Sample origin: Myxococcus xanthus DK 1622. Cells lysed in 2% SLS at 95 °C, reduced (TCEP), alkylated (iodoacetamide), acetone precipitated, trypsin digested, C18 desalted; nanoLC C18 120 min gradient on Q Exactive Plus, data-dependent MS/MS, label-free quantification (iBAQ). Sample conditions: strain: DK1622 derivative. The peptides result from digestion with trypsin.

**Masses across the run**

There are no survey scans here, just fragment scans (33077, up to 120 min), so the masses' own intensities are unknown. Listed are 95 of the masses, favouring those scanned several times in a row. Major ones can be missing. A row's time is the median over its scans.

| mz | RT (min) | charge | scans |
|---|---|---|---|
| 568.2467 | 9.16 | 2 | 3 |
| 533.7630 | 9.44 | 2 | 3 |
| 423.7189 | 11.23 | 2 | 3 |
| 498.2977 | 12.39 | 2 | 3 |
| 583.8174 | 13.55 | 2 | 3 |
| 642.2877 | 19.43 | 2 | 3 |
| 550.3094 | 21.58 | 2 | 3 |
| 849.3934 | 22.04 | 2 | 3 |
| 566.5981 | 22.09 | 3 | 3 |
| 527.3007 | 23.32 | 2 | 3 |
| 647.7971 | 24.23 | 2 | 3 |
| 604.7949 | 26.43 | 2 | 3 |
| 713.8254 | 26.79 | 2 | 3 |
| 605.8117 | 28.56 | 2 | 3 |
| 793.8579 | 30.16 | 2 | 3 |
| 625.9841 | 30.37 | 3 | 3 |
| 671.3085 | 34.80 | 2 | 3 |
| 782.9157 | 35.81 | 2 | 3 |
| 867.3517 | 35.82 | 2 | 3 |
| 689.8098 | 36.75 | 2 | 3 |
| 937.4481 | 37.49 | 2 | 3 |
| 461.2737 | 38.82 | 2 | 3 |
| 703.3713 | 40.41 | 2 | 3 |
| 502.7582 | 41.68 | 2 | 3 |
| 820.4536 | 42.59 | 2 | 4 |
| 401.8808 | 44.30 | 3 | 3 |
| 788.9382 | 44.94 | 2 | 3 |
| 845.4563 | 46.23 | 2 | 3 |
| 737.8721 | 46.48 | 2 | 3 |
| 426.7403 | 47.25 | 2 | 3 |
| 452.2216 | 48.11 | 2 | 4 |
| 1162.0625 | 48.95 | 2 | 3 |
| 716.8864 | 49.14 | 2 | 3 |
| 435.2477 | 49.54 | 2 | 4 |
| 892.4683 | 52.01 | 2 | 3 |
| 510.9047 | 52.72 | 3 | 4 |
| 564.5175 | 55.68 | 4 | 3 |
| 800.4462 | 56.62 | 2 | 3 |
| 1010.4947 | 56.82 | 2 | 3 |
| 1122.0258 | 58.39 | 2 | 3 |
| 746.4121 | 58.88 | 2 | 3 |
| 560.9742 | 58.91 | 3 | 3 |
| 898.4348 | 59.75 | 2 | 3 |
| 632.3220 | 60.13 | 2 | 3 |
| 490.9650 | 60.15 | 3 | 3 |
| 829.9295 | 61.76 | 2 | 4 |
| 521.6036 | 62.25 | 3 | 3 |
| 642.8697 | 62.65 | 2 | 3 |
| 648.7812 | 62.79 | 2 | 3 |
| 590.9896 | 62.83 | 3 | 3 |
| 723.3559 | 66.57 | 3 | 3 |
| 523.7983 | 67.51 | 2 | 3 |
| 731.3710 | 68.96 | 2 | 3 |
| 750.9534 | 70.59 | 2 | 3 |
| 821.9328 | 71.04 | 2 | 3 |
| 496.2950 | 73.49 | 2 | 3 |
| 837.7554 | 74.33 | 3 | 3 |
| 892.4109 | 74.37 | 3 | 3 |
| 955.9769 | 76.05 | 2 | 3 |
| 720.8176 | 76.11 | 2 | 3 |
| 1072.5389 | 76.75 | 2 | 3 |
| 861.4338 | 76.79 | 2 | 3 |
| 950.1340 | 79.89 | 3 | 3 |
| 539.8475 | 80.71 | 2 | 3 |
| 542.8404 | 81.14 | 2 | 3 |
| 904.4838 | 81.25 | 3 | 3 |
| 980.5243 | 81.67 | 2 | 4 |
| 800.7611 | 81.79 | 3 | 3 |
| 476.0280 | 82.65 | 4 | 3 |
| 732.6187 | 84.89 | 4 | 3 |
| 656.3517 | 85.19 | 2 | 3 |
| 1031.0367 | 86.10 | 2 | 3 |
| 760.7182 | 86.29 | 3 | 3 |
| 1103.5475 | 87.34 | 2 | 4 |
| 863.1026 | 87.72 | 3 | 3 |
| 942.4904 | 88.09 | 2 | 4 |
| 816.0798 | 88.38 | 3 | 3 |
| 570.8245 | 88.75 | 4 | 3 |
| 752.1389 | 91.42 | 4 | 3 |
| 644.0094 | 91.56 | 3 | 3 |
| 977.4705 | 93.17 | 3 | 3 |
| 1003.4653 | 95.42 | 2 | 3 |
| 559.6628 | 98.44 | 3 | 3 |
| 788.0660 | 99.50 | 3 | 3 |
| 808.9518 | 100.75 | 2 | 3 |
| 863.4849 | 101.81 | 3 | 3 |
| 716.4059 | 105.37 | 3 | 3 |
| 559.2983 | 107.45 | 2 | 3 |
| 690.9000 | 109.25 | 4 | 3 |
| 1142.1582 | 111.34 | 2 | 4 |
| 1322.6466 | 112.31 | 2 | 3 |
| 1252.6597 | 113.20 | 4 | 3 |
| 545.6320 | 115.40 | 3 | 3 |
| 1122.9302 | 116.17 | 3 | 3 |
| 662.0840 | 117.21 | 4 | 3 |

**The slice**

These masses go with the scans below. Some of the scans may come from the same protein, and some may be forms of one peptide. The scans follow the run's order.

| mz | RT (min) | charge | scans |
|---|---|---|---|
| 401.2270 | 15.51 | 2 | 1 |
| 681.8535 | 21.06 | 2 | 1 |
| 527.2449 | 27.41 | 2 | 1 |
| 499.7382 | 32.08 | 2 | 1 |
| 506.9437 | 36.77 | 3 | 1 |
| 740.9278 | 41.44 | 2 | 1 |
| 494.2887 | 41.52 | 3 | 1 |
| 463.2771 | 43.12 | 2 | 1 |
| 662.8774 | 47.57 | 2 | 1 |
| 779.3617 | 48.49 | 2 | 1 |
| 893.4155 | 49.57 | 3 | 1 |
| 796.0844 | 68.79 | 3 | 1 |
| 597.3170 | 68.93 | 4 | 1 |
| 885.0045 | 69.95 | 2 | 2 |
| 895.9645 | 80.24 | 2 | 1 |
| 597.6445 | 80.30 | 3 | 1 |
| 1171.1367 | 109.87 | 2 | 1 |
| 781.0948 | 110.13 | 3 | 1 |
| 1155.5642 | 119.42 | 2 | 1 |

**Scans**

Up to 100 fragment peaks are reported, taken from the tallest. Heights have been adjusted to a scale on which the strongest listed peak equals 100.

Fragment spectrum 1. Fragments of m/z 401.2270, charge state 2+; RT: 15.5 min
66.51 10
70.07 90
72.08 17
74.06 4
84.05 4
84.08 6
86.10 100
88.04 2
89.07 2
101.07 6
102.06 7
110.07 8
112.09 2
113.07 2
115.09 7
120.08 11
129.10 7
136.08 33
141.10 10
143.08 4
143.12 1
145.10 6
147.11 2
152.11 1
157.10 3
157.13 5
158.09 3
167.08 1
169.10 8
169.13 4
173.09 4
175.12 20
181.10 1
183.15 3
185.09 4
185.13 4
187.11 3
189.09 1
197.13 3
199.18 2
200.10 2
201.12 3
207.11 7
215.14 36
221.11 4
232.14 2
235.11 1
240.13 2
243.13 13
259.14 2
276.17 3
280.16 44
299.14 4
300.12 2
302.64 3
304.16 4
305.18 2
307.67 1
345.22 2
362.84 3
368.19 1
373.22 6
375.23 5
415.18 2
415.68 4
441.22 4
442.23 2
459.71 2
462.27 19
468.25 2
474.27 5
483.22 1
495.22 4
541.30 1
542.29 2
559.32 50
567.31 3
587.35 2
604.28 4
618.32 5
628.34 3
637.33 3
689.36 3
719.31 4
Best candidate: LEPSVTR [98%]
Protein: Serine/threonine protein kinase (MXAN_5696, Q1D0I9)
Fragment annotation:
- 70.07: imm(P)
- 72.08: imm(V)
- 74.06: imm(T)
- 84.05: imm(E-H2O)
- 86.10: imm(L/I)
- 102.06: imm(E)
- 112.09: imm(R-NH3)
- 157.10: internal-PS-CO
- 158.09: y1-NH3
- 167.08: internal-PS-H2O
- 169.10: internal-SV-H2O
- 175.12: y1
- 185.09: internal-PS
- 187.11: internal-SV
- 201.12: internal-VT
- 215.14: a2
- 243.13: b2
- 259.14: y2-NH3
- 276.17: y2
- 280.16: y5++
- 375.23: y3
- 462.27: y4
- 542.29: y5-NH3
- 559.32: y5

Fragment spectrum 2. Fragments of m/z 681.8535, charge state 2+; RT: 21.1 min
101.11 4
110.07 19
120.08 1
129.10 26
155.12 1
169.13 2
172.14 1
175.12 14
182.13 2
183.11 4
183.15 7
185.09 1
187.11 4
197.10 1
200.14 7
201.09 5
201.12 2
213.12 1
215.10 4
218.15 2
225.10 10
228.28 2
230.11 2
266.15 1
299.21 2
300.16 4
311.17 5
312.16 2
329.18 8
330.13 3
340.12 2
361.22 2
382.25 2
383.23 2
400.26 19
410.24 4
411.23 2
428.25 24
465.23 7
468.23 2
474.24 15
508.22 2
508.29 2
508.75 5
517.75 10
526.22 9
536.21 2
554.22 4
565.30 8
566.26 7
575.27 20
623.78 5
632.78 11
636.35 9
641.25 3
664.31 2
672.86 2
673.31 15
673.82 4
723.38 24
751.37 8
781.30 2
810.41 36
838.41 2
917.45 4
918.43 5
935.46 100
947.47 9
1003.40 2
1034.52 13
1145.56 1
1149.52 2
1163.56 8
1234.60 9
Best candidate: KAEVPSPTTYNR [99%]
Protein: Serine/threonine protein kinase (MXAN_5696, Q1D0I9)
Fragment annotation:
- 101.11: a1
- 172.14: a2
- 175.12: y1
- 182.13: b2-H2O
- 183.11: b2-NH3
- 185.09: internal-PS
- 200.14: b2
- 201.09: internal-AE
- 300.16: internal-AEV
- 311.17: b3-H2O
- 312.16: b3-NH3
- 329.18: b3
- 400.26: a4
- 410.24: b4-H2O
- 411.23: b4-NH3
- 428.25: b4
- 468.23: y8++
- 672.86: precursor-H2O++
- 751.37: y6
- 838.41: y7
- 917.45: y8-H2O
- 918.43: y8-NH3
- 935.46: y8
- 1034.52: y9
- 1145.56: y10-H2O
- 1163.56: y10
- 1234.60: y11
Another precursor seems to contribute: VDDSHSSAGFSVR (2+), giving b2 215.10, b3 330.13, y3 361.22, y4 508.29, b5 554.22, y5 565.30, y6 636.35, b6 641.25, y7 723.38, y8 810.41, y9 947.47, y11 1149.52

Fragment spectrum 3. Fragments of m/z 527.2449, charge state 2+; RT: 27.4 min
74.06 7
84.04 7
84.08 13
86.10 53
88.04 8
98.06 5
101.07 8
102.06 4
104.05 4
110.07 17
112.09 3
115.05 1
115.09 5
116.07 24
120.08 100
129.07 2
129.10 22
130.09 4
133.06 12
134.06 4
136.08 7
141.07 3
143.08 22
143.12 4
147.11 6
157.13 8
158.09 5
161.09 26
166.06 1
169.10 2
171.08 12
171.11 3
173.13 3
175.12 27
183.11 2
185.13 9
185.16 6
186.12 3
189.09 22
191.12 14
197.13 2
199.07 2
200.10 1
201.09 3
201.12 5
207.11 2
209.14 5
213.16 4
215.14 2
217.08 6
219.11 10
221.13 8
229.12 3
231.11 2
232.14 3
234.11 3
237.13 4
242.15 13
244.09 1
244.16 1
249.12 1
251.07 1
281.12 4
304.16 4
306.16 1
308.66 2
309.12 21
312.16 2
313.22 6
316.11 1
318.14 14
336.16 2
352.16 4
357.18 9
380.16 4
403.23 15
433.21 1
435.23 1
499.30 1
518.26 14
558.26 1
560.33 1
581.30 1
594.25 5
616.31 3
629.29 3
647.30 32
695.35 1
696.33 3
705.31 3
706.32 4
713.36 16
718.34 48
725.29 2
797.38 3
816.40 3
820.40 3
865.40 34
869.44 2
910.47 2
Best candidate: STFAEDVER [99%]
Protein: Serine/threonine protein kinase (MXAN_5696, Q1D0I9)
Fragment annotation:
- 74.06: imm(T)
- 84.04: imm(E-H2O)
- 88.04: imm(D)
- 102.06: imm(E)
- 112.09: imm(R-NH3)
- 120.08: imm(F)
- 158.09: y1-NH3
- 161.09: a2
- 171.08: b2-H2O
- 175.12: y1
- 189.09: b2
- 191.12: internal-FA-CO
- 201.09: internal-AE
- 201.12: internal-VE-CO
- 219.11: internal-FA
- 221.13: internal-TF-CO
- 229.12: internal-VE
- 231.11: internal-TF-H2O
- 249.12: internal-TF
- 304.16: y2
- 316.11: internal-AED
- 318.14: b3-H2O
- 336.16: b3
- 403.23: y3
- 433.21: y7++
- 518.26: y4
- 629.29: y5-H2O
- 647.30: y5
- 718.34: y6
- 865.40: y7

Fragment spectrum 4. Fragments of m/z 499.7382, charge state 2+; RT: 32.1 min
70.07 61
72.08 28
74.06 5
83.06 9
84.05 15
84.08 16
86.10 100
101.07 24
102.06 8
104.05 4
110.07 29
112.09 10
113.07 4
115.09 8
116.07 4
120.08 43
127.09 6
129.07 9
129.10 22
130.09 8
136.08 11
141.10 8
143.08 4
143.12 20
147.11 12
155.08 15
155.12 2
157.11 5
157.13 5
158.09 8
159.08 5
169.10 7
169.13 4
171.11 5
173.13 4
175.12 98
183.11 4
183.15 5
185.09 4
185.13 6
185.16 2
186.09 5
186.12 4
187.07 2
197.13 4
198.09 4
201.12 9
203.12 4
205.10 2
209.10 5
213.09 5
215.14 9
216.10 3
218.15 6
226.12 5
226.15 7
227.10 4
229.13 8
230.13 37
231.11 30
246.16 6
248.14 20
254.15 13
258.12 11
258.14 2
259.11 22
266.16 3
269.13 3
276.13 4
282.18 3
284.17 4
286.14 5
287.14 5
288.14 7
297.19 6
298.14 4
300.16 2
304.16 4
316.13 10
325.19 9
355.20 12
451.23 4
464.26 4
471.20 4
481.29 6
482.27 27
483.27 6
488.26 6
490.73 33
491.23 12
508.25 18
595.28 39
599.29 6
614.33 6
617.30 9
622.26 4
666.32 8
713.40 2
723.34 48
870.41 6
Best candidate: QFGASGFER [99%]
Protein: Serine/threonine protein kinase (MXAN_5696, Q1D0I9)
Fragment annotation:
- 84.05: imm(E-H2O)
- 101.07: a1
- 102.06: imm(E)
- 112.09: imm(R-NH3)
- 120.08: imm(F)
- 157.11: y1-H2O
- 158.09: y1-NH3
- 175.12: y1
- 198.09: internal-GAS-H2O
- 216.10: internal-GAS
- 248.14: a2
- 258.12: b2-H2O
- 259.11: b2-NH3
- 276.13: b2
- 287.14: y2-NH3
- 298.14: y5++
- 304.16: y2
- 316.13: b3-NH3
- 451.23: y3
- 490.73: precursor-H2O++
- 491.23: b5
- 508.25: y4
- 595.28: y5
- 666.32: y6
- 723.34: y7
- 870.41: y8

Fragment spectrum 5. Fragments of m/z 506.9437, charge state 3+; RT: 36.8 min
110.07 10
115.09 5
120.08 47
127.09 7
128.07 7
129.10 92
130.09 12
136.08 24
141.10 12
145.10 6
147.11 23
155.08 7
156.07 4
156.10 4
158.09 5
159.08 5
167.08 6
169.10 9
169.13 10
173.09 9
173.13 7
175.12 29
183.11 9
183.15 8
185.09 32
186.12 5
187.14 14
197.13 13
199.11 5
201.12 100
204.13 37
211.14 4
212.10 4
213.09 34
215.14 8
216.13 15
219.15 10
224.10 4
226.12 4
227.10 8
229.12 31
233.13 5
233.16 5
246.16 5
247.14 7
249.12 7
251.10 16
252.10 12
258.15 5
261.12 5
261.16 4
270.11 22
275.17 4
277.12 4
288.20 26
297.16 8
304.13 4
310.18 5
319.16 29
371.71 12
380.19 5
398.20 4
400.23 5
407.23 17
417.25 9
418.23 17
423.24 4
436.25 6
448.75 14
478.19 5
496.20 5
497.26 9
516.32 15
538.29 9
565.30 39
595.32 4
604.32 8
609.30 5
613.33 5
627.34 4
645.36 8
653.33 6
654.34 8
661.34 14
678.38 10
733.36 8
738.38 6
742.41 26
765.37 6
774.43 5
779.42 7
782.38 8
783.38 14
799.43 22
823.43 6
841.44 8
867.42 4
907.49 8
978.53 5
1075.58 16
Best candidate: VESKPAGATIFVDGK [99%]
Protein: Serine/threonine protein kinase (MXAN_5696, Q1D0I9)
Fragment annotation:
- 120.08: imm(F)
- 129.10: y1-H2O
- 130.09: y1-NH3
- 147.11: y1
- 186.12: y2-H2O
- 201.12: a2
- 204.13: y2
- 226.12: internal-PAG
- 229.12: b2
- 297.16: internal-PAGA
- 319.16: y3
- 398.20: internal-PAGAT
- 418.23: y4
- 538.29: y11++
- 565.30: y5
- 678.38: y6
- 779.42: y7
- 823.43: b9-H2O
- 841.44: b9
- 907.49: y9
- 978.53: y10
- 1075.58: y11

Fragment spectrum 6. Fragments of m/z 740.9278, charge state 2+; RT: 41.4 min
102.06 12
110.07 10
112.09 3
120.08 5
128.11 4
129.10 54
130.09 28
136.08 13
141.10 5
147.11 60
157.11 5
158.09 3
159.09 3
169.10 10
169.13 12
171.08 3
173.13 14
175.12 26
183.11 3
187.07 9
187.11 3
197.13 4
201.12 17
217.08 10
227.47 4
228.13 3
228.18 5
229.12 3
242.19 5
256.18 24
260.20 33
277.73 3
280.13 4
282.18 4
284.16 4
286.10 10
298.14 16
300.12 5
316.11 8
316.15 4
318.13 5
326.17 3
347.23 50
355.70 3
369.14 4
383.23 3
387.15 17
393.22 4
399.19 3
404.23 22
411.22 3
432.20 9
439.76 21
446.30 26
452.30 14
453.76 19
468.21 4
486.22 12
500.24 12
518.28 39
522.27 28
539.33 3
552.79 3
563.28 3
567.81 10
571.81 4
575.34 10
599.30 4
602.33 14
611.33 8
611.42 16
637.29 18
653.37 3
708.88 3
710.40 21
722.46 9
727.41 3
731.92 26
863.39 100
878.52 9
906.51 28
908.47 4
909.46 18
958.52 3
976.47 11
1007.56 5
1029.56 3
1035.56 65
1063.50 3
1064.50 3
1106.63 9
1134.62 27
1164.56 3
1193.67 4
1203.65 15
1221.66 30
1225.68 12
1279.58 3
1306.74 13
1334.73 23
Best candidate: RVPVSGGGPVEVSLK [99%]
Protein: Serine/threonine protein kinase (MXAN_5696, Q1D0I9)
Fragment annotation:
- 102.06: imm(E)
- 112.09: imm(R-NH3)
- 129.10: y1-H2O
- 130.09: y1-NH3
- 147.11: y1
- 169.10: internal-VS-H2O
- 169.13: internal-VP-CO
- 187.11: internal-VS
- 197.13: internal-VP
- 228.18: a2
- 229.12: internal-VE
- 242.19: y2-H2O
- 256.18: b2
- 260.20: y2
- 284.16: internal-PVS
- 326.17: internal-PVE
- 347.23: y3
- 355.70: b8++
- 383.23: internal-VPVS
- 404.23: b9++
- 446.30: y4
- 452.30: b4
- 453.76: b10++
- 518.28: b11++
- 539.33: b5
- 567.81: b12++
- 575.34: y5
- 602.33: b13-H2O++
- 611.33: b13++
- 653.37: b7
- 710.40: b8
- 731.92: precursor-H2O++
- 878.52: a10
- 906.51: b10
- 1007.56: a11
- 1029.56: y11
- 1035.56: b11
- 1106.63: a12
- 1134.62: b12
- 1193.67: a13
- 1203.65: b13-H2O
- 1221.66: b13
- 1225.68: y13
- 1306.74: y14-H2O
- 1334.73: b14
Another precursor seems to contribute: VTDTSIPEDEAFR (2+), giving y1 175.12, b2 201.12, b3 316.15, y3 393.22, y4 522.27, y5 637.29, y7 863.39, y8 976.47, y10 1164.56, y11 1279.58

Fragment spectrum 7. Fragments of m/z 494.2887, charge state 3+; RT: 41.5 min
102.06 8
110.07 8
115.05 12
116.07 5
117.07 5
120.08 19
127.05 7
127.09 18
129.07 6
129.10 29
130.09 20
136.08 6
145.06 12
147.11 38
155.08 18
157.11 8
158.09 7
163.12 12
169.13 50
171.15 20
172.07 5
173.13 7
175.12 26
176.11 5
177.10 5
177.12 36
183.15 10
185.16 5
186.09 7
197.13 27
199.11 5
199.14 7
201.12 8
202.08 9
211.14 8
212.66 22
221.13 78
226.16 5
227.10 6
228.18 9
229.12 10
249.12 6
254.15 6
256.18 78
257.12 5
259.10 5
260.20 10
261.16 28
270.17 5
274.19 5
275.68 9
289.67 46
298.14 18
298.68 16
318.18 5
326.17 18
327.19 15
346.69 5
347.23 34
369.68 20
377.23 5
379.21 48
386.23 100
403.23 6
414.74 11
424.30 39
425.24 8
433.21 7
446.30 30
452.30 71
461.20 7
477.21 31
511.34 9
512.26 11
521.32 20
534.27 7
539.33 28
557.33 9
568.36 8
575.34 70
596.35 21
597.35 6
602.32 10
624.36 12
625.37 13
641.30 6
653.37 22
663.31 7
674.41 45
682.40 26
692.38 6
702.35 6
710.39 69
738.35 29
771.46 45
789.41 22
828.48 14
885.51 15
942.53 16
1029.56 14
The same neutral mass as scan 6, at another charge and at about the same time. Shared peaks include that scan's b7, b8, y1, y2, y3, y4, y5 and y11.
Best candidate: RVPVSGGGPVEVSLK [99%]
Protein: Serine/threonine protein kinase (MXAN_5696, Q1D0I9)
Fragment annotation:
- 102.06: imm(E)
- 115.05: internal-GG
- 117.07: internal-SG-CO
- 120.08: b2-NH3++
- 127.05: internal-SG-H2O
- 127.09: internal-GP-CO
- 129.10: y1-H2O
- 130.09: y1-NH3
- 145.06: internal-SG
- 147.11: y1
- 155.08: internal-GP
- 169.13: internal-VP-CO
- 172.07: internal-GGG
- 173.13: internal-SL-CO
- 177.12: b3++
- 197.13: internal-VP
- 201.12: internal-SL
- 202.08: internal-SGG
- 228.18: a2
- 229.12: internal-VE
- 254.15: internal-GPV
- 256.18: b2
- 259.10: internal-SGGG
- 260.20: y2
- 261.16: b5-H2O++
- 270.17: b5++
- 289.67: b6-H2O++
- 298.68: b6++
- 318.18: b7-H2O++
- 326.17: internal-PVE
- 327.19: b7++
- 346.69: b8-H2O++
- 347.23: y3
- 377.23: y7-H2O++
- 386.23: y7++
- 414.74: y8++
- 424.30: a4
- 425.24: internal-PVEV
- 446.30: y4
- 452.30: b4
- 511.34: a5
- 521.32: b5-H2O
- 539.33: b5
- 557.33: y5-H2O
- 568.36: a6
- 575.34: y5
- 596.35: b6
- 653.37: b7
- 674.41: y6
- 682.40: a8
- 692.38: b8-H2O
- 710.39: b8
- 771.46: y7
- 828.48: y8
- 885.51: y9
- 942.53: y10
- 1029.56: y11

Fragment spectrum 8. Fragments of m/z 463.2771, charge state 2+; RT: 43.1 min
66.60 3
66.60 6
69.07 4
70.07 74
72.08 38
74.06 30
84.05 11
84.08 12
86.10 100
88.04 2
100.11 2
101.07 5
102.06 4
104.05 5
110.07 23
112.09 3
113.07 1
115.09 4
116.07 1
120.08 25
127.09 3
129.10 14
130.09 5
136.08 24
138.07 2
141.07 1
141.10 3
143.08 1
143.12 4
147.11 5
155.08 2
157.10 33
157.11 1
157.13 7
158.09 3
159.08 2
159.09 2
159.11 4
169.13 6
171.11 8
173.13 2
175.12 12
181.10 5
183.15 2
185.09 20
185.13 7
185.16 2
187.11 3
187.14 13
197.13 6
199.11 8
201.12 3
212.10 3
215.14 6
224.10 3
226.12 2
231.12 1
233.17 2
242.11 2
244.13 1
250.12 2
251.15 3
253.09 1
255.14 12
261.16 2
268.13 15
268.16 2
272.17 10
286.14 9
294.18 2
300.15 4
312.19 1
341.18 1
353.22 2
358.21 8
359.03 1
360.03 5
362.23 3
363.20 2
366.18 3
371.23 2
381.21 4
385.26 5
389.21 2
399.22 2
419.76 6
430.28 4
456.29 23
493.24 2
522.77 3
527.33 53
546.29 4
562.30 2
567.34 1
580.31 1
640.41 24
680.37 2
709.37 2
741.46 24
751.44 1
Best candidate: SPTLAALPR [99%]
Protein: Serine/threonine protein kinase (MXAN_5696, Q1D0I9)
Fragment annotation:
- 70.07: imm(P)
- 74.06: imm(T)
- 86.10: imm(L/I)
- 112.09: imm(R-NH3)
- 115.09: internal-AA-CO
- 143.08: internal-AA
- 157.10: a2
- 157.11: y1-H2O
- 157.13: internal-LA-CO
- 158.09: y1-NH3
- 171.11: internal-PT-CO
- 175.12: y1
- 181.10: internal-PT-H2O
- 185.09: b2
- 185.13: internal-LA
- 187.14: internal-TL-CO
- 197.13: internal-TL-H2O
- 199.11: internal-PT
- 215.14: internal-TL
- 255.14: y2-NH3
- 268.13: b3-H2O
- 272.17: y2
- 286.14: b3
- 294.18: internal-PTL-H2O
- 312.19: internal-PTL
- 353.22: internal-AALP
- 362.23: y7-H2O++
- 371.23: a4
- 381.21: b4-H2O
- 385.26: y3
- 399.22: b4
- 419.76: y8++
- 456.29: y4
- 527.33: y5
- 640.41: y6
- 741.46: y7

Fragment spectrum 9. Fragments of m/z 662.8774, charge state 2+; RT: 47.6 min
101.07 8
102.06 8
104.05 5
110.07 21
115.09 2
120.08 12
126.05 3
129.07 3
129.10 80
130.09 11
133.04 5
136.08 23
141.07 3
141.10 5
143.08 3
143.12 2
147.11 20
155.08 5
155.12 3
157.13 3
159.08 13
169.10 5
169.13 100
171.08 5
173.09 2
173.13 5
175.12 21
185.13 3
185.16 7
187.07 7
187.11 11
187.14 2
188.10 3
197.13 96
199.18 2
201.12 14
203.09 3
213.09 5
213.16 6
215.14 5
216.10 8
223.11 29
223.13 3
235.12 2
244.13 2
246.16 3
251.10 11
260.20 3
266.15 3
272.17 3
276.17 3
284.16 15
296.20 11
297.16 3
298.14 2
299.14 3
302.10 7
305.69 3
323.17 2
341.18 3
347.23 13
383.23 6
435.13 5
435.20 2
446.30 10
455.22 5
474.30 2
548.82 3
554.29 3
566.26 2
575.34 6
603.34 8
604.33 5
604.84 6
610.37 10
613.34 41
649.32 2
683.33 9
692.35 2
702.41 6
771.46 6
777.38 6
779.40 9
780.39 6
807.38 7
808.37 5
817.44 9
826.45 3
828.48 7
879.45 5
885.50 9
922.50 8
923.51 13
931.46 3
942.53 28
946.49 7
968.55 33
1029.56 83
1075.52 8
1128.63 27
Relative to scan 6, the neutral mass is about 156.10 Da lighter. Shared peaks include that scan's y1, y2, y3, y4, y5 and y11. Shifted by that mass: that scan's b4 to 296.20 (b3 here), b5 to 383.23 (b4 here), b8 to 554.29 (b7 here), b11 to 879.45 (b10 here).
Best candidate: VPVSGGGPVEVSLK [99%]
Protein: Serine/threonine protein kinase (MXAN_5696, Q1D0I9)
Fragment annotation:
- 102.06: imm(E)
- 129.10: y1-H2O
- 130.09: y1-NH3
- 147.11: y1
- 155.08: internal-GP
- 169.10: internal-VS-H2O
- 169.13: a2
- 173.13: internal-SL-CO
- 187.11: internal-VS
- 197.13: b2
- 201.12: internal-SL
- 244.13: internal-VSG
- 260.20: y2
- 266.15: internal-PVS-H2O
- 284.16: internal-PVS
- 296.20: b3
- 341.18: internal-PVSG
- 347.23: y3
- 383.23: b4
- 446.30: y4
- 455.22: internal-PVSGGG
- 554.29: b7
- 575.34: y5
- 613.34: y13++
- 771.46: y7
- 828.48: y8
- 879.45: b10
- 885.50: y9
- 942.53: y10
- 1029.56: y11
- 1128.63: y12

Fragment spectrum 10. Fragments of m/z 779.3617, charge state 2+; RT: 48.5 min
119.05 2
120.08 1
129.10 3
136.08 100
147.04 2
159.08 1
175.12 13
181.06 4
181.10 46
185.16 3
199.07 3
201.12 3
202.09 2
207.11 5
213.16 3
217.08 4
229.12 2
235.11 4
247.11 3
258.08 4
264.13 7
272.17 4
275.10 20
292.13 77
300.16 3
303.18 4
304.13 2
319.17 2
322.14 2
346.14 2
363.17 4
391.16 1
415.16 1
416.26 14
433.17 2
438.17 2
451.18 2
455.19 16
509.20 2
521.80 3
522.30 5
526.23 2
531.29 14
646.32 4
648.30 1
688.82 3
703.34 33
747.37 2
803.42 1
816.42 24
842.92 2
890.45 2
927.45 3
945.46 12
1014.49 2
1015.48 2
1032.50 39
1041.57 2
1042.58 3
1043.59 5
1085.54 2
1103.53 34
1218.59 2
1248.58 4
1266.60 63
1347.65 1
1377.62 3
Best candidate: YQYASELGDDLQR [99%]
Protein: Serine/threonine protein kinase (MXAN_5696, Q1D0I9)
Fragment annotation:
- 136.08: imm(Y)
- 159.08: internal-AS
- 175.12: y1
- 199.07: internal-SE-H2O
- 201.12: internal-DL-CO
- 207.11: internal-YA-CO
- 217.08: internal-SE
- 229.12: internal-DL
- 235.11: internal-YA
- 264.13: a2
- 275.10: b2-NH3
- 292.13: b2
- 300.16: internal-ELG
- 303.18: y2
- 304.13: internal-YAS-H2O
- 322.14: internal-YAS
- 363.17: internal-QYA
- 416.26: y3
- 438.17: b3-NH3
- 451.18: internal-YASE
- 455.19: b3
- 509.20: b4-NH3
- 526.23: b4
- 531.29: y4
- 646.32: y5
- 688.82: y12-H2O++
- 703.34: y6
- 816.42: y7
- 927.45: y8-H2O
- 945.46: y8
- 1014.49: y9-H2O
- 1032.50: y9
- 1103.53: y10
- 1248.58: y11-H2O
- 1266.60: y11
- 1377.62: y12-NH3

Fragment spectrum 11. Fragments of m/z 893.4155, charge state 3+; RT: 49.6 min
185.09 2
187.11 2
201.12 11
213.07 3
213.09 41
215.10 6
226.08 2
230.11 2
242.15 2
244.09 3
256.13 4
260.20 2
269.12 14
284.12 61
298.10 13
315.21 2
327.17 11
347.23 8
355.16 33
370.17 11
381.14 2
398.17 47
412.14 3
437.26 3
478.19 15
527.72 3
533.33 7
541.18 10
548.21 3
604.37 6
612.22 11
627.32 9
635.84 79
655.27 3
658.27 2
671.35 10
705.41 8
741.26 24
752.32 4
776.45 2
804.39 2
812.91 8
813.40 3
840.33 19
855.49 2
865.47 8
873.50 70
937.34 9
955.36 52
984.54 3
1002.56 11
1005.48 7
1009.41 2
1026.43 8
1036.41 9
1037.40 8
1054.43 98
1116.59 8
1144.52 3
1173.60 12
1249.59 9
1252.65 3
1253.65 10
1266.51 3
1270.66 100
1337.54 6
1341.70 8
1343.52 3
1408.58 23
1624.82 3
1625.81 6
Best candidate: C[+57.0215]HNEAEVDVPDAAPGNEPATASVSLK [99%]
Protein: Serine/threonine protein kinase (MXAN_5696, Q1D0I9)
Fragment annotation:
- 185.09: internal-PD-CO
- 187.11: internal-SV
- 201.12: internal-SL
- 213.09: internal-PD
- 215.10: internal-VD
- 226.08: internal-NE-H2O
- 244.09: internal-NE
- 260.20: y2
- 269.12: internal-PGN
- 284.12: internal-PDA
- 298.10: b2
- 347.23: y3
- 355.16: internal-PDAA
- 398.17: internal-PGNE
- 412.14: b3
- 437.26: y9++
- 478.19: b8++
- 527.72: b9++
- 533.33: y5
- 541.18: b4
- 604.37: y6
- 612.22: b5
- 627.32: y13-NH3++
- 635.84: y13++
- 671.35: y14++
- 705.41: y7
- 741.26: b6
- 776.45: y8
- 804.39: y17-NH3++
- 812.91: y17++
- 840.33: b7
- 855.49: y9-H2O
- 873.50: y9
- 937.34: b8-H2O
- 955.36: b8
- 984.54: y10-H2O
- 1002.56: y10
- 1026.43: a9
- 1036.41: b9-H2O
- 1037.40: b9-NH3
- 1054.43: b9
- 1116.59: y11
- 1173.60: y12
- 1252.65: y13-H2O
- 1253.65: y13-NH3
- 1266.51: b11
- 1270.66: y13
- 1337.54: b12
- 1341.70: y14
- 1408.58: b13
- 1624.82: y17

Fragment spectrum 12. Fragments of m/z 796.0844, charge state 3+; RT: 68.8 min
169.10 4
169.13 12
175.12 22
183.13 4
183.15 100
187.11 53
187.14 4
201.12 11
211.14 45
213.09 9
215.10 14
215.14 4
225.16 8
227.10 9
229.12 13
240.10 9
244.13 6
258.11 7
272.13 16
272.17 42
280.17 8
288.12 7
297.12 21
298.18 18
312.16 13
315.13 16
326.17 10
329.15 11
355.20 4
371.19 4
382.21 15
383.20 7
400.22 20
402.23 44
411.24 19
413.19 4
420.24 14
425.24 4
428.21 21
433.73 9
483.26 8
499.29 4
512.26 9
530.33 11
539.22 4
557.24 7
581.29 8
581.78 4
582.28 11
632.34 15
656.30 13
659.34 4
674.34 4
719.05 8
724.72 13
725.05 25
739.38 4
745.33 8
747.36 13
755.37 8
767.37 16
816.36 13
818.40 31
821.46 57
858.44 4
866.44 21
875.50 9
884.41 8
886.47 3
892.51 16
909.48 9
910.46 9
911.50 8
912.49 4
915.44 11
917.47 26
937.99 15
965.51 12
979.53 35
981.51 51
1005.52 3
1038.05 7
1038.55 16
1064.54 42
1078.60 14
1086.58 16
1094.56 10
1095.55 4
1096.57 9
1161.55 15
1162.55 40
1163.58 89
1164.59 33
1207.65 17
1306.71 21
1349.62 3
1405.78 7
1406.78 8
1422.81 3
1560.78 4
Best candidate: DVPISGPEWVVEVSAPGHKPASK [99%]
Protein: Serine/threonine protein kinase (MXAN_5696, Q1D0I9)
Fragment annotation:
- 187.11: a2
- 215.10: b2
- 280.17: internal-PIS-H2O
- 298.18: internal-PIS
- 312.16: b3
- 355.20: internal-PISG
- 402.23: y4
- 411.24: y8++
- 420.24: internal-PGHK
- 425.24: b4
- 530.33: y5
- 581.29: internal-PISGPE
- 724.72: y21+++
- 725.05: y21+++ iso1
- 821.46: y8
- 892.51: y9
- 909.48: y17++
- 937.99: y18++
- 979.53: y10
- 981.51: y19++
- 1038.05: y20++
- 1038.55: y20++ iso1
- 1078.60: y11
- 1086.58: y21++
- 1207.65: y12
- 1306.71: y13
- 1405.78: y14
- 1406.78: y14 iso1

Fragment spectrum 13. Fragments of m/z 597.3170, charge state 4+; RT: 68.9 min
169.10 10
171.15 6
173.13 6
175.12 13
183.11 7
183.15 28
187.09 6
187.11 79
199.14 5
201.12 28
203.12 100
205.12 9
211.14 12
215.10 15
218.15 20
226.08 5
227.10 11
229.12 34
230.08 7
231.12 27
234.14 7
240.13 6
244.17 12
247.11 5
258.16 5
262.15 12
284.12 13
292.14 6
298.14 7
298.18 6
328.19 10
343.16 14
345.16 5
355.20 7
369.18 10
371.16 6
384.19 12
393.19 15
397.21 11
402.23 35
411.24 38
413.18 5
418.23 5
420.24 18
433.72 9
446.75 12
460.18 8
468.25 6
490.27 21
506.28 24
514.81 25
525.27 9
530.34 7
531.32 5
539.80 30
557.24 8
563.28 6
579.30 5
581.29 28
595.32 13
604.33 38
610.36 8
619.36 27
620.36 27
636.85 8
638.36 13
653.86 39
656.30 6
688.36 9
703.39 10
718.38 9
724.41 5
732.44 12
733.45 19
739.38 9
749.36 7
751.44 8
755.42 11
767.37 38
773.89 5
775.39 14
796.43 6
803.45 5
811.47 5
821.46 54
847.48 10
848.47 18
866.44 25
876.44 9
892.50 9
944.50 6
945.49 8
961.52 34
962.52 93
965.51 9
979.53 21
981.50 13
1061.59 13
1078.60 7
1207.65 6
Same neutral mass as scan 12, at another charge and at about the same time. Shared peaks include scan 12's y4, y8, y8++, y9, y10, y11, y12 and y19++.
Best candidate: DVPISGPEWVVEVSAPGHKPASK [99%]
Protein: Serine/threonine protein kinase (MXAN_5696, Q1D0I9)
Fragment annotation:
- 187.11: a2
- 215.10: b2
- 234.14: y2
- 284.12: internal-GPE
- 292.14: internal-PGH
- 298.18: internal-PIS
- 328.19: internal-VVE
- 355.20: internal-PISG
- 371.16: internal-SGPE
- 402.23: y4
- 411.24: y8++
- 413.18: internal-PEW
- 420.24: internal-PGHK
- 446.75: y9++
- 490.27: y10++
- 539.80: y11++
- 581.29: internal-PISGPE
- 595.32: y12-H2O++
- 604.33: y12++
- 653.86: y13++
- 703.39: y14++
- 718.38: b21+++
- 724.41: y7
- 796.43: y15++
- 803.45: y8-H2O
- 821.46: y8
- 892.50: y9
- 961.52: y10-H2O
- 979.53: y10
- 981.50: y19++
- 1078.60: y11
- 1207.65: y12
Another precursor seems to contribute: MVNDLLLMSR (2+), giving y1 175.12, b2 231.12, y2 262.15, b3 345.16, y3 393.19, b4 460.18, y4 506.28, y5 619.36, y6 732.44, y7 847.48

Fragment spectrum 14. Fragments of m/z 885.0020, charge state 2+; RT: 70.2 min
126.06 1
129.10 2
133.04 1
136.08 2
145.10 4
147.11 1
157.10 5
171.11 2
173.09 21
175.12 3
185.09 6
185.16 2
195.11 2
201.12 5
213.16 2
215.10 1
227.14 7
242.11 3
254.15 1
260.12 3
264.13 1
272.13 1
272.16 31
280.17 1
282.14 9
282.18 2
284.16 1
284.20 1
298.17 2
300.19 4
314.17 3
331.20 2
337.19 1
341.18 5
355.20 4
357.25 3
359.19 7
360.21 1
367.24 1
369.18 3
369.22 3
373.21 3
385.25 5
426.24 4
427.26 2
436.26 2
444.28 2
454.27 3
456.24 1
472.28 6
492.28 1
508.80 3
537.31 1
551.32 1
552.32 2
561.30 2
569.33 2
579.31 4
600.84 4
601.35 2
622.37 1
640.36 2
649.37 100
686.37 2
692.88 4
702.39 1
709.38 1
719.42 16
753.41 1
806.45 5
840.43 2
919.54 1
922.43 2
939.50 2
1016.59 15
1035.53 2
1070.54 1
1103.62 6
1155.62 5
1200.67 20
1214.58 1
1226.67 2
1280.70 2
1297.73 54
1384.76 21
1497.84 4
Best candidate: TAVISPPSPLSPPVGPPR [99%]
Protein: Serine/threonine protein kinase (MXAN_5696, Q1D0I9)
Fragment annotation:
- 129.10: internal-VG-CO
- 145.10: a2
- 157.10: internal-VG
- 171.11: internal-AV
- 173.09: b2
- 175.12: y1
- 185.09: internal-SP
- 185.16: internal-VI-CO
- 195.11: internal-PP
- 201.12: internal-IS
- 213.16: internal-VI
- 254.15: b3-H2O
- 264.13: internal-SPP-H2O
- 272.16: b3
- 280.17: internal-ISP-H2O
- 282.14: internal-SPP
- 282.18: internal-VIS-H2O
- 284.20: internal-AVI
- 298.17: internal-ISP
- 300.19: internal-VIS
- 357.25: a4
- 367.24: b4-H2O
- 369.18: internal-SPPS
- 369.22: y3
- 385.25: b4
- 426.24: y4
- 444.28: a5
- 454.27: b5-H2O
- 472.28: b5
- 492.28: internal-PPSPL
- 508.80: y10++
- 551.32: b6-H2O
- 552.32: y11++
- 569.33: b6
- 579.31: internal-PPSPLS
- 600.84: y12++
- 622.37: y6
- 640.36: y13-H2O++
- 649.37: y13++
- 692.88: y14++
- 702.39: y7-NH3
- 719.42: y7
- 753.41: b8
- 806.45: y8
- 919.54: y9
- 1016.59: y10
- 1103.62: y11
- 1200.67: y12
- 1226.67: b13-H2O
- 1280.70: y13-NH3
- 1297.73: y13
- 1384.76: y14
- 1497.84: b16

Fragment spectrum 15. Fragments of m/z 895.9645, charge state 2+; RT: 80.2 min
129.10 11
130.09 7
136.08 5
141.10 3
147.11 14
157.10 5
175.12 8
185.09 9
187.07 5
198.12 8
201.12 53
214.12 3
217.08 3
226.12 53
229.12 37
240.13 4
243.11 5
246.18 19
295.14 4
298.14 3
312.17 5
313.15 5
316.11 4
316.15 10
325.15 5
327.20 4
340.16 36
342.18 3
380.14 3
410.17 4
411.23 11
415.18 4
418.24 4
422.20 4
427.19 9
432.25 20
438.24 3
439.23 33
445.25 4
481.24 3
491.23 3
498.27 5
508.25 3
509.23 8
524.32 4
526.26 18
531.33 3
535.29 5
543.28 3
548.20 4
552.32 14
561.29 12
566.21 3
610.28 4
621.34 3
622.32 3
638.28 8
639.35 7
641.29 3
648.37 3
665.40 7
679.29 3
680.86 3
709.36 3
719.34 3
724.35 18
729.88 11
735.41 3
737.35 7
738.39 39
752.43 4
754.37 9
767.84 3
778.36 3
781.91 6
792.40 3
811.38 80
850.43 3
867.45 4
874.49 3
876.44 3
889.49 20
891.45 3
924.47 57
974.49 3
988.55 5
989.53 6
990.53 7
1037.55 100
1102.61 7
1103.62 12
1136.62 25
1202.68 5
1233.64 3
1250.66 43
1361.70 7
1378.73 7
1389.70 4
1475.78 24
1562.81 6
Best candidate: DISPQNVLISYEGEVK [99%]
Protein: Serine/threonine protein kinase (MXAN_5696, Q1D0I9)
Fragment annotation:
- 129.10: y1-H2O
- 130.09: y1-NH3
- 136.08: imm(Y)
- 147.11: y1
- 157.10: internal-SP-CO
- 185.09: internal-SP
- 187.07: internal-EG
- 198.12: internal-PQ-CO
- 201.12: a2
- 214.12: internal-NV
- 226.12: internal-PQ
- 229.12: b2
- 243.11: internal-QN
- 246.18: y2
- 295.14: internal-SPQ-H2O
- 298.14: b3-H2O
- 313.15: internal-SPQ
- 316.11: internal-EGE
- 316.15: b3
- 327.20: internal-NVL
- 340.16: internal-PQN
- 342.18: internal-QNV
- 380.14: internal-SYE
- 415.18: internal-EGEV
- 427.19: internal-SPQN
- 432.25: y4
- 439.23: internal-PQNV
- 543.28: y5-H2O
- 552.32: internal-PQNVL
- 561.29: y5
- 638.28: b6-NH3
- 665.40: internal-PQNVLI
- 680.86: y12-H2O++
- 724.35: y6
- 729.88: y13-NH3++
- 737.35: b7-NH3
- 738.39: y13++
- 754.37: b7
- 781.91: y14++
- 811.38: y7
- 850.43: b8-NH3
- 867.45: b8
- 924.47: y8
- 1037.55: y9
- 1136.62: y10
- 1233.64: y11-NH3
- 1250.66: y11
- 1361.70: y12-NH3
- 1378.73: y12
- 1475.78: y13
- 1562.81: y14

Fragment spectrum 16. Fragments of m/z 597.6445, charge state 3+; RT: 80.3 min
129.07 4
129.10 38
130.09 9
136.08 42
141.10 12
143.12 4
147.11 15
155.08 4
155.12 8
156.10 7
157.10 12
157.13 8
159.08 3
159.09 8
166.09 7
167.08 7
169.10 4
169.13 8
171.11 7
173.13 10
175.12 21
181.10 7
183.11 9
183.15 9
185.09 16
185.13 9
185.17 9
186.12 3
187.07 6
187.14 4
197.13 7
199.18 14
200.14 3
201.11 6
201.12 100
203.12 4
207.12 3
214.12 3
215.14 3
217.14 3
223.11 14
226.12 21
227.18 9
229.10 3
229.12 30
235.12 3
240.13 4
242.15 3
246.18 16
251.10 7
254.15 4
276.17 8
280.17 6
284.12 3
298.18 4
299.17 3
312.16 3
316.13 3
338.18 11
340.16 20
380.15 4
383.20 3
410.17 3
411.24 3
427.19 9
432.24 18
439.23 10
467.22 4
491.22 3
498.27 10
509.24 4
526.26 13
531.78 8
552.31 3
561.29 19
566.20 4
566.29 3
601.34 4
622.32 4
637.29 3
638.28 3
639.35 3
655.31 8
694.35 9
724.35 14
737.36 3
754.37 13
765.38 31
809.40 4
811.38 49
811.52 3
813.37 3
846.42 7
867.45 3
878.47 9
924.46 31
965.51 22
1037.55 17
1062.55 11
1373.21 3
The same neutral mass as scan 15, in a different charge state and at about the same time. Shared peaks include scan 15's y1, y2, y4, y5, y6, y7, y8 and y9.
Best candidate: DISPQNVLISYEGEVK [99%]
Protein: Serine/threonine protein kinase (MXAN_5696, Q1D0I9)
Fragment annotation:
- 129.10: y1-H2O
- 130.09: y1-NH3
- 136.08: imm(Y)
- 147.11: y1
- 201.12: a2
- 229.12: b2
- 246.18: y2
- 280.17: internal-ISP-H2O
- 298.18: internal-ISP
- 340.16: internal-PQN
- 380.15: internal-SYE
- 427.19: internal-SPQN
- 432.24: y4
- 439.23: internal-PQNV
- 552.31: internal-PQNVL
- 561.29: y5
- 637.29: b6-H2O
- 638.28: b6-NH3
- 655.31: b6
- 724.35: y6
- 754.37: b7
- 811.38: y7
- 867.45: b8
- 924.46: y8
- 1037.55: y9

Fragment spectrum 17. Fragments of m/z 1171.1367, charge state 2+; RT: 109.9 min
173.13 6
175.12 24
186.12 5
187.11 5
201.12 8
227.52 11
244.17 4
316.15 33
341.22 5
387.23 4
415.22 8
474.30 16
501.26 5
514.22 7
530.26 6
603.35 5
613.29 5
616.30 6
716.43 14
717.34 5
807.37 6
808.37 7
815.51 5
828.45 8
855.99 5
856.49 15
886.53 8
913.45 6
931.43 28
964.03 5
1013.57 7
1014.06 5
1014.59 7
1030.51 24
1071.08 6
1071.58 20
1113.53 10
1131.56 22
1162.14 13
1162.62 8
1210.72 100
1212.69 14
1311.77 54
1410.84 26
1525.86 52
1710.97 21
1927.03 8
Best candidate: TVDVSEGKDVTPVQAVLESLVR [99%]
Protein: Serine/threonine protein kinase (MXAN_5696, Q1D0I9)
Fragment annotation:
- 173.13: a2
- 175.12: y1
- 186.12: internal-GK
- 187.11: internal-VS
- 201.12: b2
- 316.15: b3
- 387.23: a4
- 415.22: b4
- 474.30: y4
- 603.35: y5
- 613.29: b6-H2O
- 716.43: y6
- 815.51: y7
- 855.99: y16++
- 886.53: y8
- 931.43: b9
- 964.03: y18++
- 1013.57: y19++
- 1014.59: y9
- 1030.51: b10
- 1071.08: y20++
- 1113.53: b11-H2O
- 1131.56: b11
- 1162.14: precursor-H2O++
- 1162.62: precursor-NH3++
- 1210.72: y11
- 1311.77: y12
- 1410.84: y13
- 1525.86: y14
- 1710.97: y16
- 1927.03: y18

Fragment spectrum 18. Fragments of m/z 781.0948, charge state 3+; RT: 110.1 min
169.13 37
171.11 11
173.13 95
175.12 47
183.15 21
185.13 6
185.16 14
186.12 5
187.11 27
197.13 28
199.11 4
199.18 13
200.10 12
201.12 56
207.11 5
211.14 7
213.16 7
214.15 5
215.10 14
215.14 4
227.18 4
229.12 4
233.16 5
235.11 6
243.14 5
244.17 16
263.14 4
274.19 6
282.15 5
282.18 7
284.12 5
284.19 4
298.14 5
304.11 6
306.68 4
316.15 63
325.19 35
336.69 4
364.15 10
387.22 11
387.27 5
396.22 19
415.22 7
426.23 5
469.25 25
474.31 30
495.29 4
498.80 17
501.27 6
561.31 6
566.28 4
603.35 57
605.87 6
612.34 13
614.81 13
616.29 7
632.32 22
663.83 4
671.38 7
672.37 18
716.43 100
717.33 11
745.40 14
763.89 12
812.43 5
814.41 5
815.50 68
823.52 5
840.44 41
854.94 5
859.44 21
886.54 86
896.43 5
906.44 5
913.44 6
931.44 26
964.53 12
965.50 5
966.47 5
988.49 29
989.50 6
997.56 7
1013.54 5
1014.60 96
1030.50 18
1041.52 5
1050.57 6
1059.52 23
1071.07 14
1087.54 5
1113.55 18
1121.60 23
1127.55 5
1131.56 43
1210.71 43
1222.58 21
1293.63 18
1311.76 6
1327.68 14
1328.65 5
The same neutral mass as scan 17, at another charge and at about the same time. Recurring here: that scan's y5, y6, y7, y8, y9, y11, y12 and y20++.
Best candidate: TVDVSEGKDVTPVQAVLESLVR [99%]
Protein: Serine/threonine protein kinase (MXAN_5696, Q1D0I9)
Fragment annotation:
- 169.13: internal-PV-CO
- 171.11: internal-AV
- 173.13: a2
- 175.12: y1
- 185.16: internal-VL-CO
- 186.12: internal-GK
- 187.11: internal-VS
- 197.13: internal-PV
- 199.11: internal-TP
- 200.10: internal-QA
- 201.12: b2
- 213.16: internal-VL
- 215.10: internal-VD
- 215.14: internal-LE-CO
- 243.14: internal-LE
- 274.19: y2
- 298.14: b3-H2O
- 316.15: b3
- 325.19: internal-PVQ
- 387.22: a4
- 387.27: y3
- 396.22: internal-PVQA
- 415.22: b4
- 426.23: internal-TPVQ
- 474.31: y4
- 495.29: internal-PVQAV
- 498.80: y9-H2O++
- 566.28: b11++
- 603.35: y5
- 605.87: y11++
- 614.81: b12++
- 716.43: y6
- 763.89: b15++
- 815.50: y7
- 886.54: y8
- 913.44: b9-H2O
- 931.44: b9
- 997.56: y9-NH3
- 1014.60: y9
- 1030.50: b10
- 1071.07: y20++
- 1113.55: b11-H2O
- 1131.56: b11
- 1210.71: y11
- 1311.76: y12
- 1327.68: b13
Another precursor seems to contribute: EVNRIPMPLAYAENLYFFR (3+), giving b2 229.12, y3 469.25, y4 632.32, b7 840.44, y6 859.44, y7 988.49, y8 1059.52, y10 1293.63

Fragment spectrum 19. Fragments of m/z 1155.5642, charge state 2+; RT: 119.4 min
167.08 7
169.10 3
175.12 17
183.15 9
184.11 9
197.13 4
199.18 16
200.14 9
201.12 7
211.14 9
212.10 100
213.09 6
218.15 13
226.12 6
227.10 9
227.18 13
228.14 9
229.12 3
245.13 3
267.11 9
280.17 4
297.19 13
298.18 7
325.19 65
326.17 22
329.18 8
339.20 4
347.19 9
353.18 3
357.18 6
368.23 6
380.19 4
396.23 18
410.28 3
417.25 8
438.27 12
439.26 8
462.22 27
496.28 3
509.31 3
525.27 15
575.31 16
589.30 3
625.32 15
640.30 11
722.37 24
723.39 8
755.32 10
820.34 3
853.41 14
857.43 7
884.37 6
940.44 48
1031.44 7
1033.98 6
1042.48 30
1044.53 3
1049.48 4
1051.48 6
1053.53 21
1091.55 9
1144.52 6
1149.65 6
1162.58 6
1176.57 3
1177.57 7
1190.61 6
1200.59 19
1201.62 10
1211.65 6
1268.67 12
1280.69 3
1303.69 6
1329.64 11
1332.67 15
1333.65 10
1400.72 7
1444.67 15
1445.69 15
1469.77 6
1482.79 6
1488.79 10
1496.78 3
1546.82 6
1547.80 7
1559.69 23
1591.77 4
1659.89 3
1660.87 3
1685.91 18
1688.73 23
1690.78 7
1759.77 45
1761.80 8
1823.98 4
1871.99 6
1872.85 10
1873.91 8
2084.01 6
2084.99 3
Best candidate: ILPNIAEDDEFISMFIDEAK [99%]
Protein: Serine/threonine protein kinase (MXAN_5696, Q1D0I9)
Fragment annotation:
- 199.18: a2
- 200.14: y2-H2O
- 201.12: y2-NH3
- 218.15: y2
- 227.18: b2
- 325.19: internal-LPN
- 329.18: y3-H2O
- 347.19: y3
- 396.23: internal-PNIA
- 410.28: a4
- 438.27: b4
- 462.22: y4
- 525.27: internal-PNIAE
- 575.31: y5
- 722.37: y6
- 853.41: y7
- 940.44: y8
- 1042.48: y18++
- 1053.53: y9
- 1200.59: y10
- 1329.64: y11
- 1444.67: y12
- 1559.69: y13
- 1688.73: y14
- 1759.77: y15
- 1872.85: y16

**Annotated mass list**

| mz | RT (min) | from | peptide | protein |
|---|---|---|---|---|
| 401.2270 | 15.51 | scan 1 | LEPSVTR | Serine/threonine protein kinase (Q1D0I9) |
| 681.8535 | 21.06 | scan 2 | KAEVPSPTTYNR | Serine/threonine protein kinase (Q1D0I9) |
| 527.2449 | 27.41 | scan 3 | STFAEDVER | Serine/threonine protein kinase (Q1D0I9) |
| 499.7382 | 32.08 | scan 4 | QFGASGFER | Serine/threonine protein kinase (Q1D0I9) |
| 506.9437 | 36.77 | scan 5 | VESKPAGATIFVDGK | Serine/threonine protein kinase (Q1D0I9) |
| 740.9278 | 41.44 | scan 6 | RVPVSGGGPVEVSLK | Serine/threonine protein kinase (Q1D0I9) |
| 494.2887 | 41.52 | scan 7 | RVPVSGGGPVEVSLK | Serine/threonine protein kinase (Q1D0I9) |
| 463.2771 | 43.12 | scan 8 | SPTLAALPR | Serine/threonine protein kinase (Q1D0I9) |
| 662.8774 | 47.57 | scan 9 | VPVSGGGPVEVSLK | Serine/threonine protein kinase (Q1D0I9) |
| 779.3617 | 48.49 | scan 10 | YQYASELGDDLQR | Serine/threonine protein kinase (Q1D0I9) |
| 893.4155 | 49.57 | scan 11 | C[+57.0215]HNEAEVDVPDAAPGNEPATASVSLK | Serine/threonine protein kinase (Q1D0I9) |
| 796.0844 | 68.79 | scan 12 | DVPISGPEWVVEVSAPGHKPASK | Serine/threonine protein kinase (Q1D0I9) |
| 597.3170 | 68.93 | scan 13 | DVPISGPEWVVEVSAPGHKPASK | Serine/threonine protein kinase (Q1D0I9) |
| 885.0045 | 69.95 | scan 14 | TAVISPPSPLSPPVGPPR | Serine/threonine protein kinase (Q1D0I9) |
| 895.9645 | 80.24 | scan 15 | DISPQNVLISYEGEVK | Serine/threonine protein kinase (Q1D0I9) |
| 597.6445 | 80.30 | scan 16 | DISPQNVLISYEGEVK | Serine/threonine protein kinase (Q1D0I9) |
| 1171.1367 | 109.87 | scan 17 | TVDVSEGKDVTPVQAVLESLVR | Serine/threonine protein kinase (Q1D0I9) |
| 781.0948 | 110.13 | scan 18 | TVDVSEGKDVTPVQAVLESLVR | Serine/threonine protein kinase (Q1D0I9) |
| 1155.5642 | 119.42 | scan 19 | ILPNIAEDDEFISMFIDEAK | Serine/threonine protein kinase (Q1D0I9) |

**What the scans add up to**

- Scans 1, 2, 3, 4, 5, 6, 7, 8, 9, 10, 11, 12, 13, 14, 15, 16, 17, 18 and 19: 15 peptides of Serine/threonine protein kinase (MXAN_5696, Q1D0I9). These scans cover residues 35-43, 50-69, 154-169, 244-255, 277-289, 309-317, 384-392, 459-476, 666-687, 721-765, 770-784 and 809-834 of its 840 residues.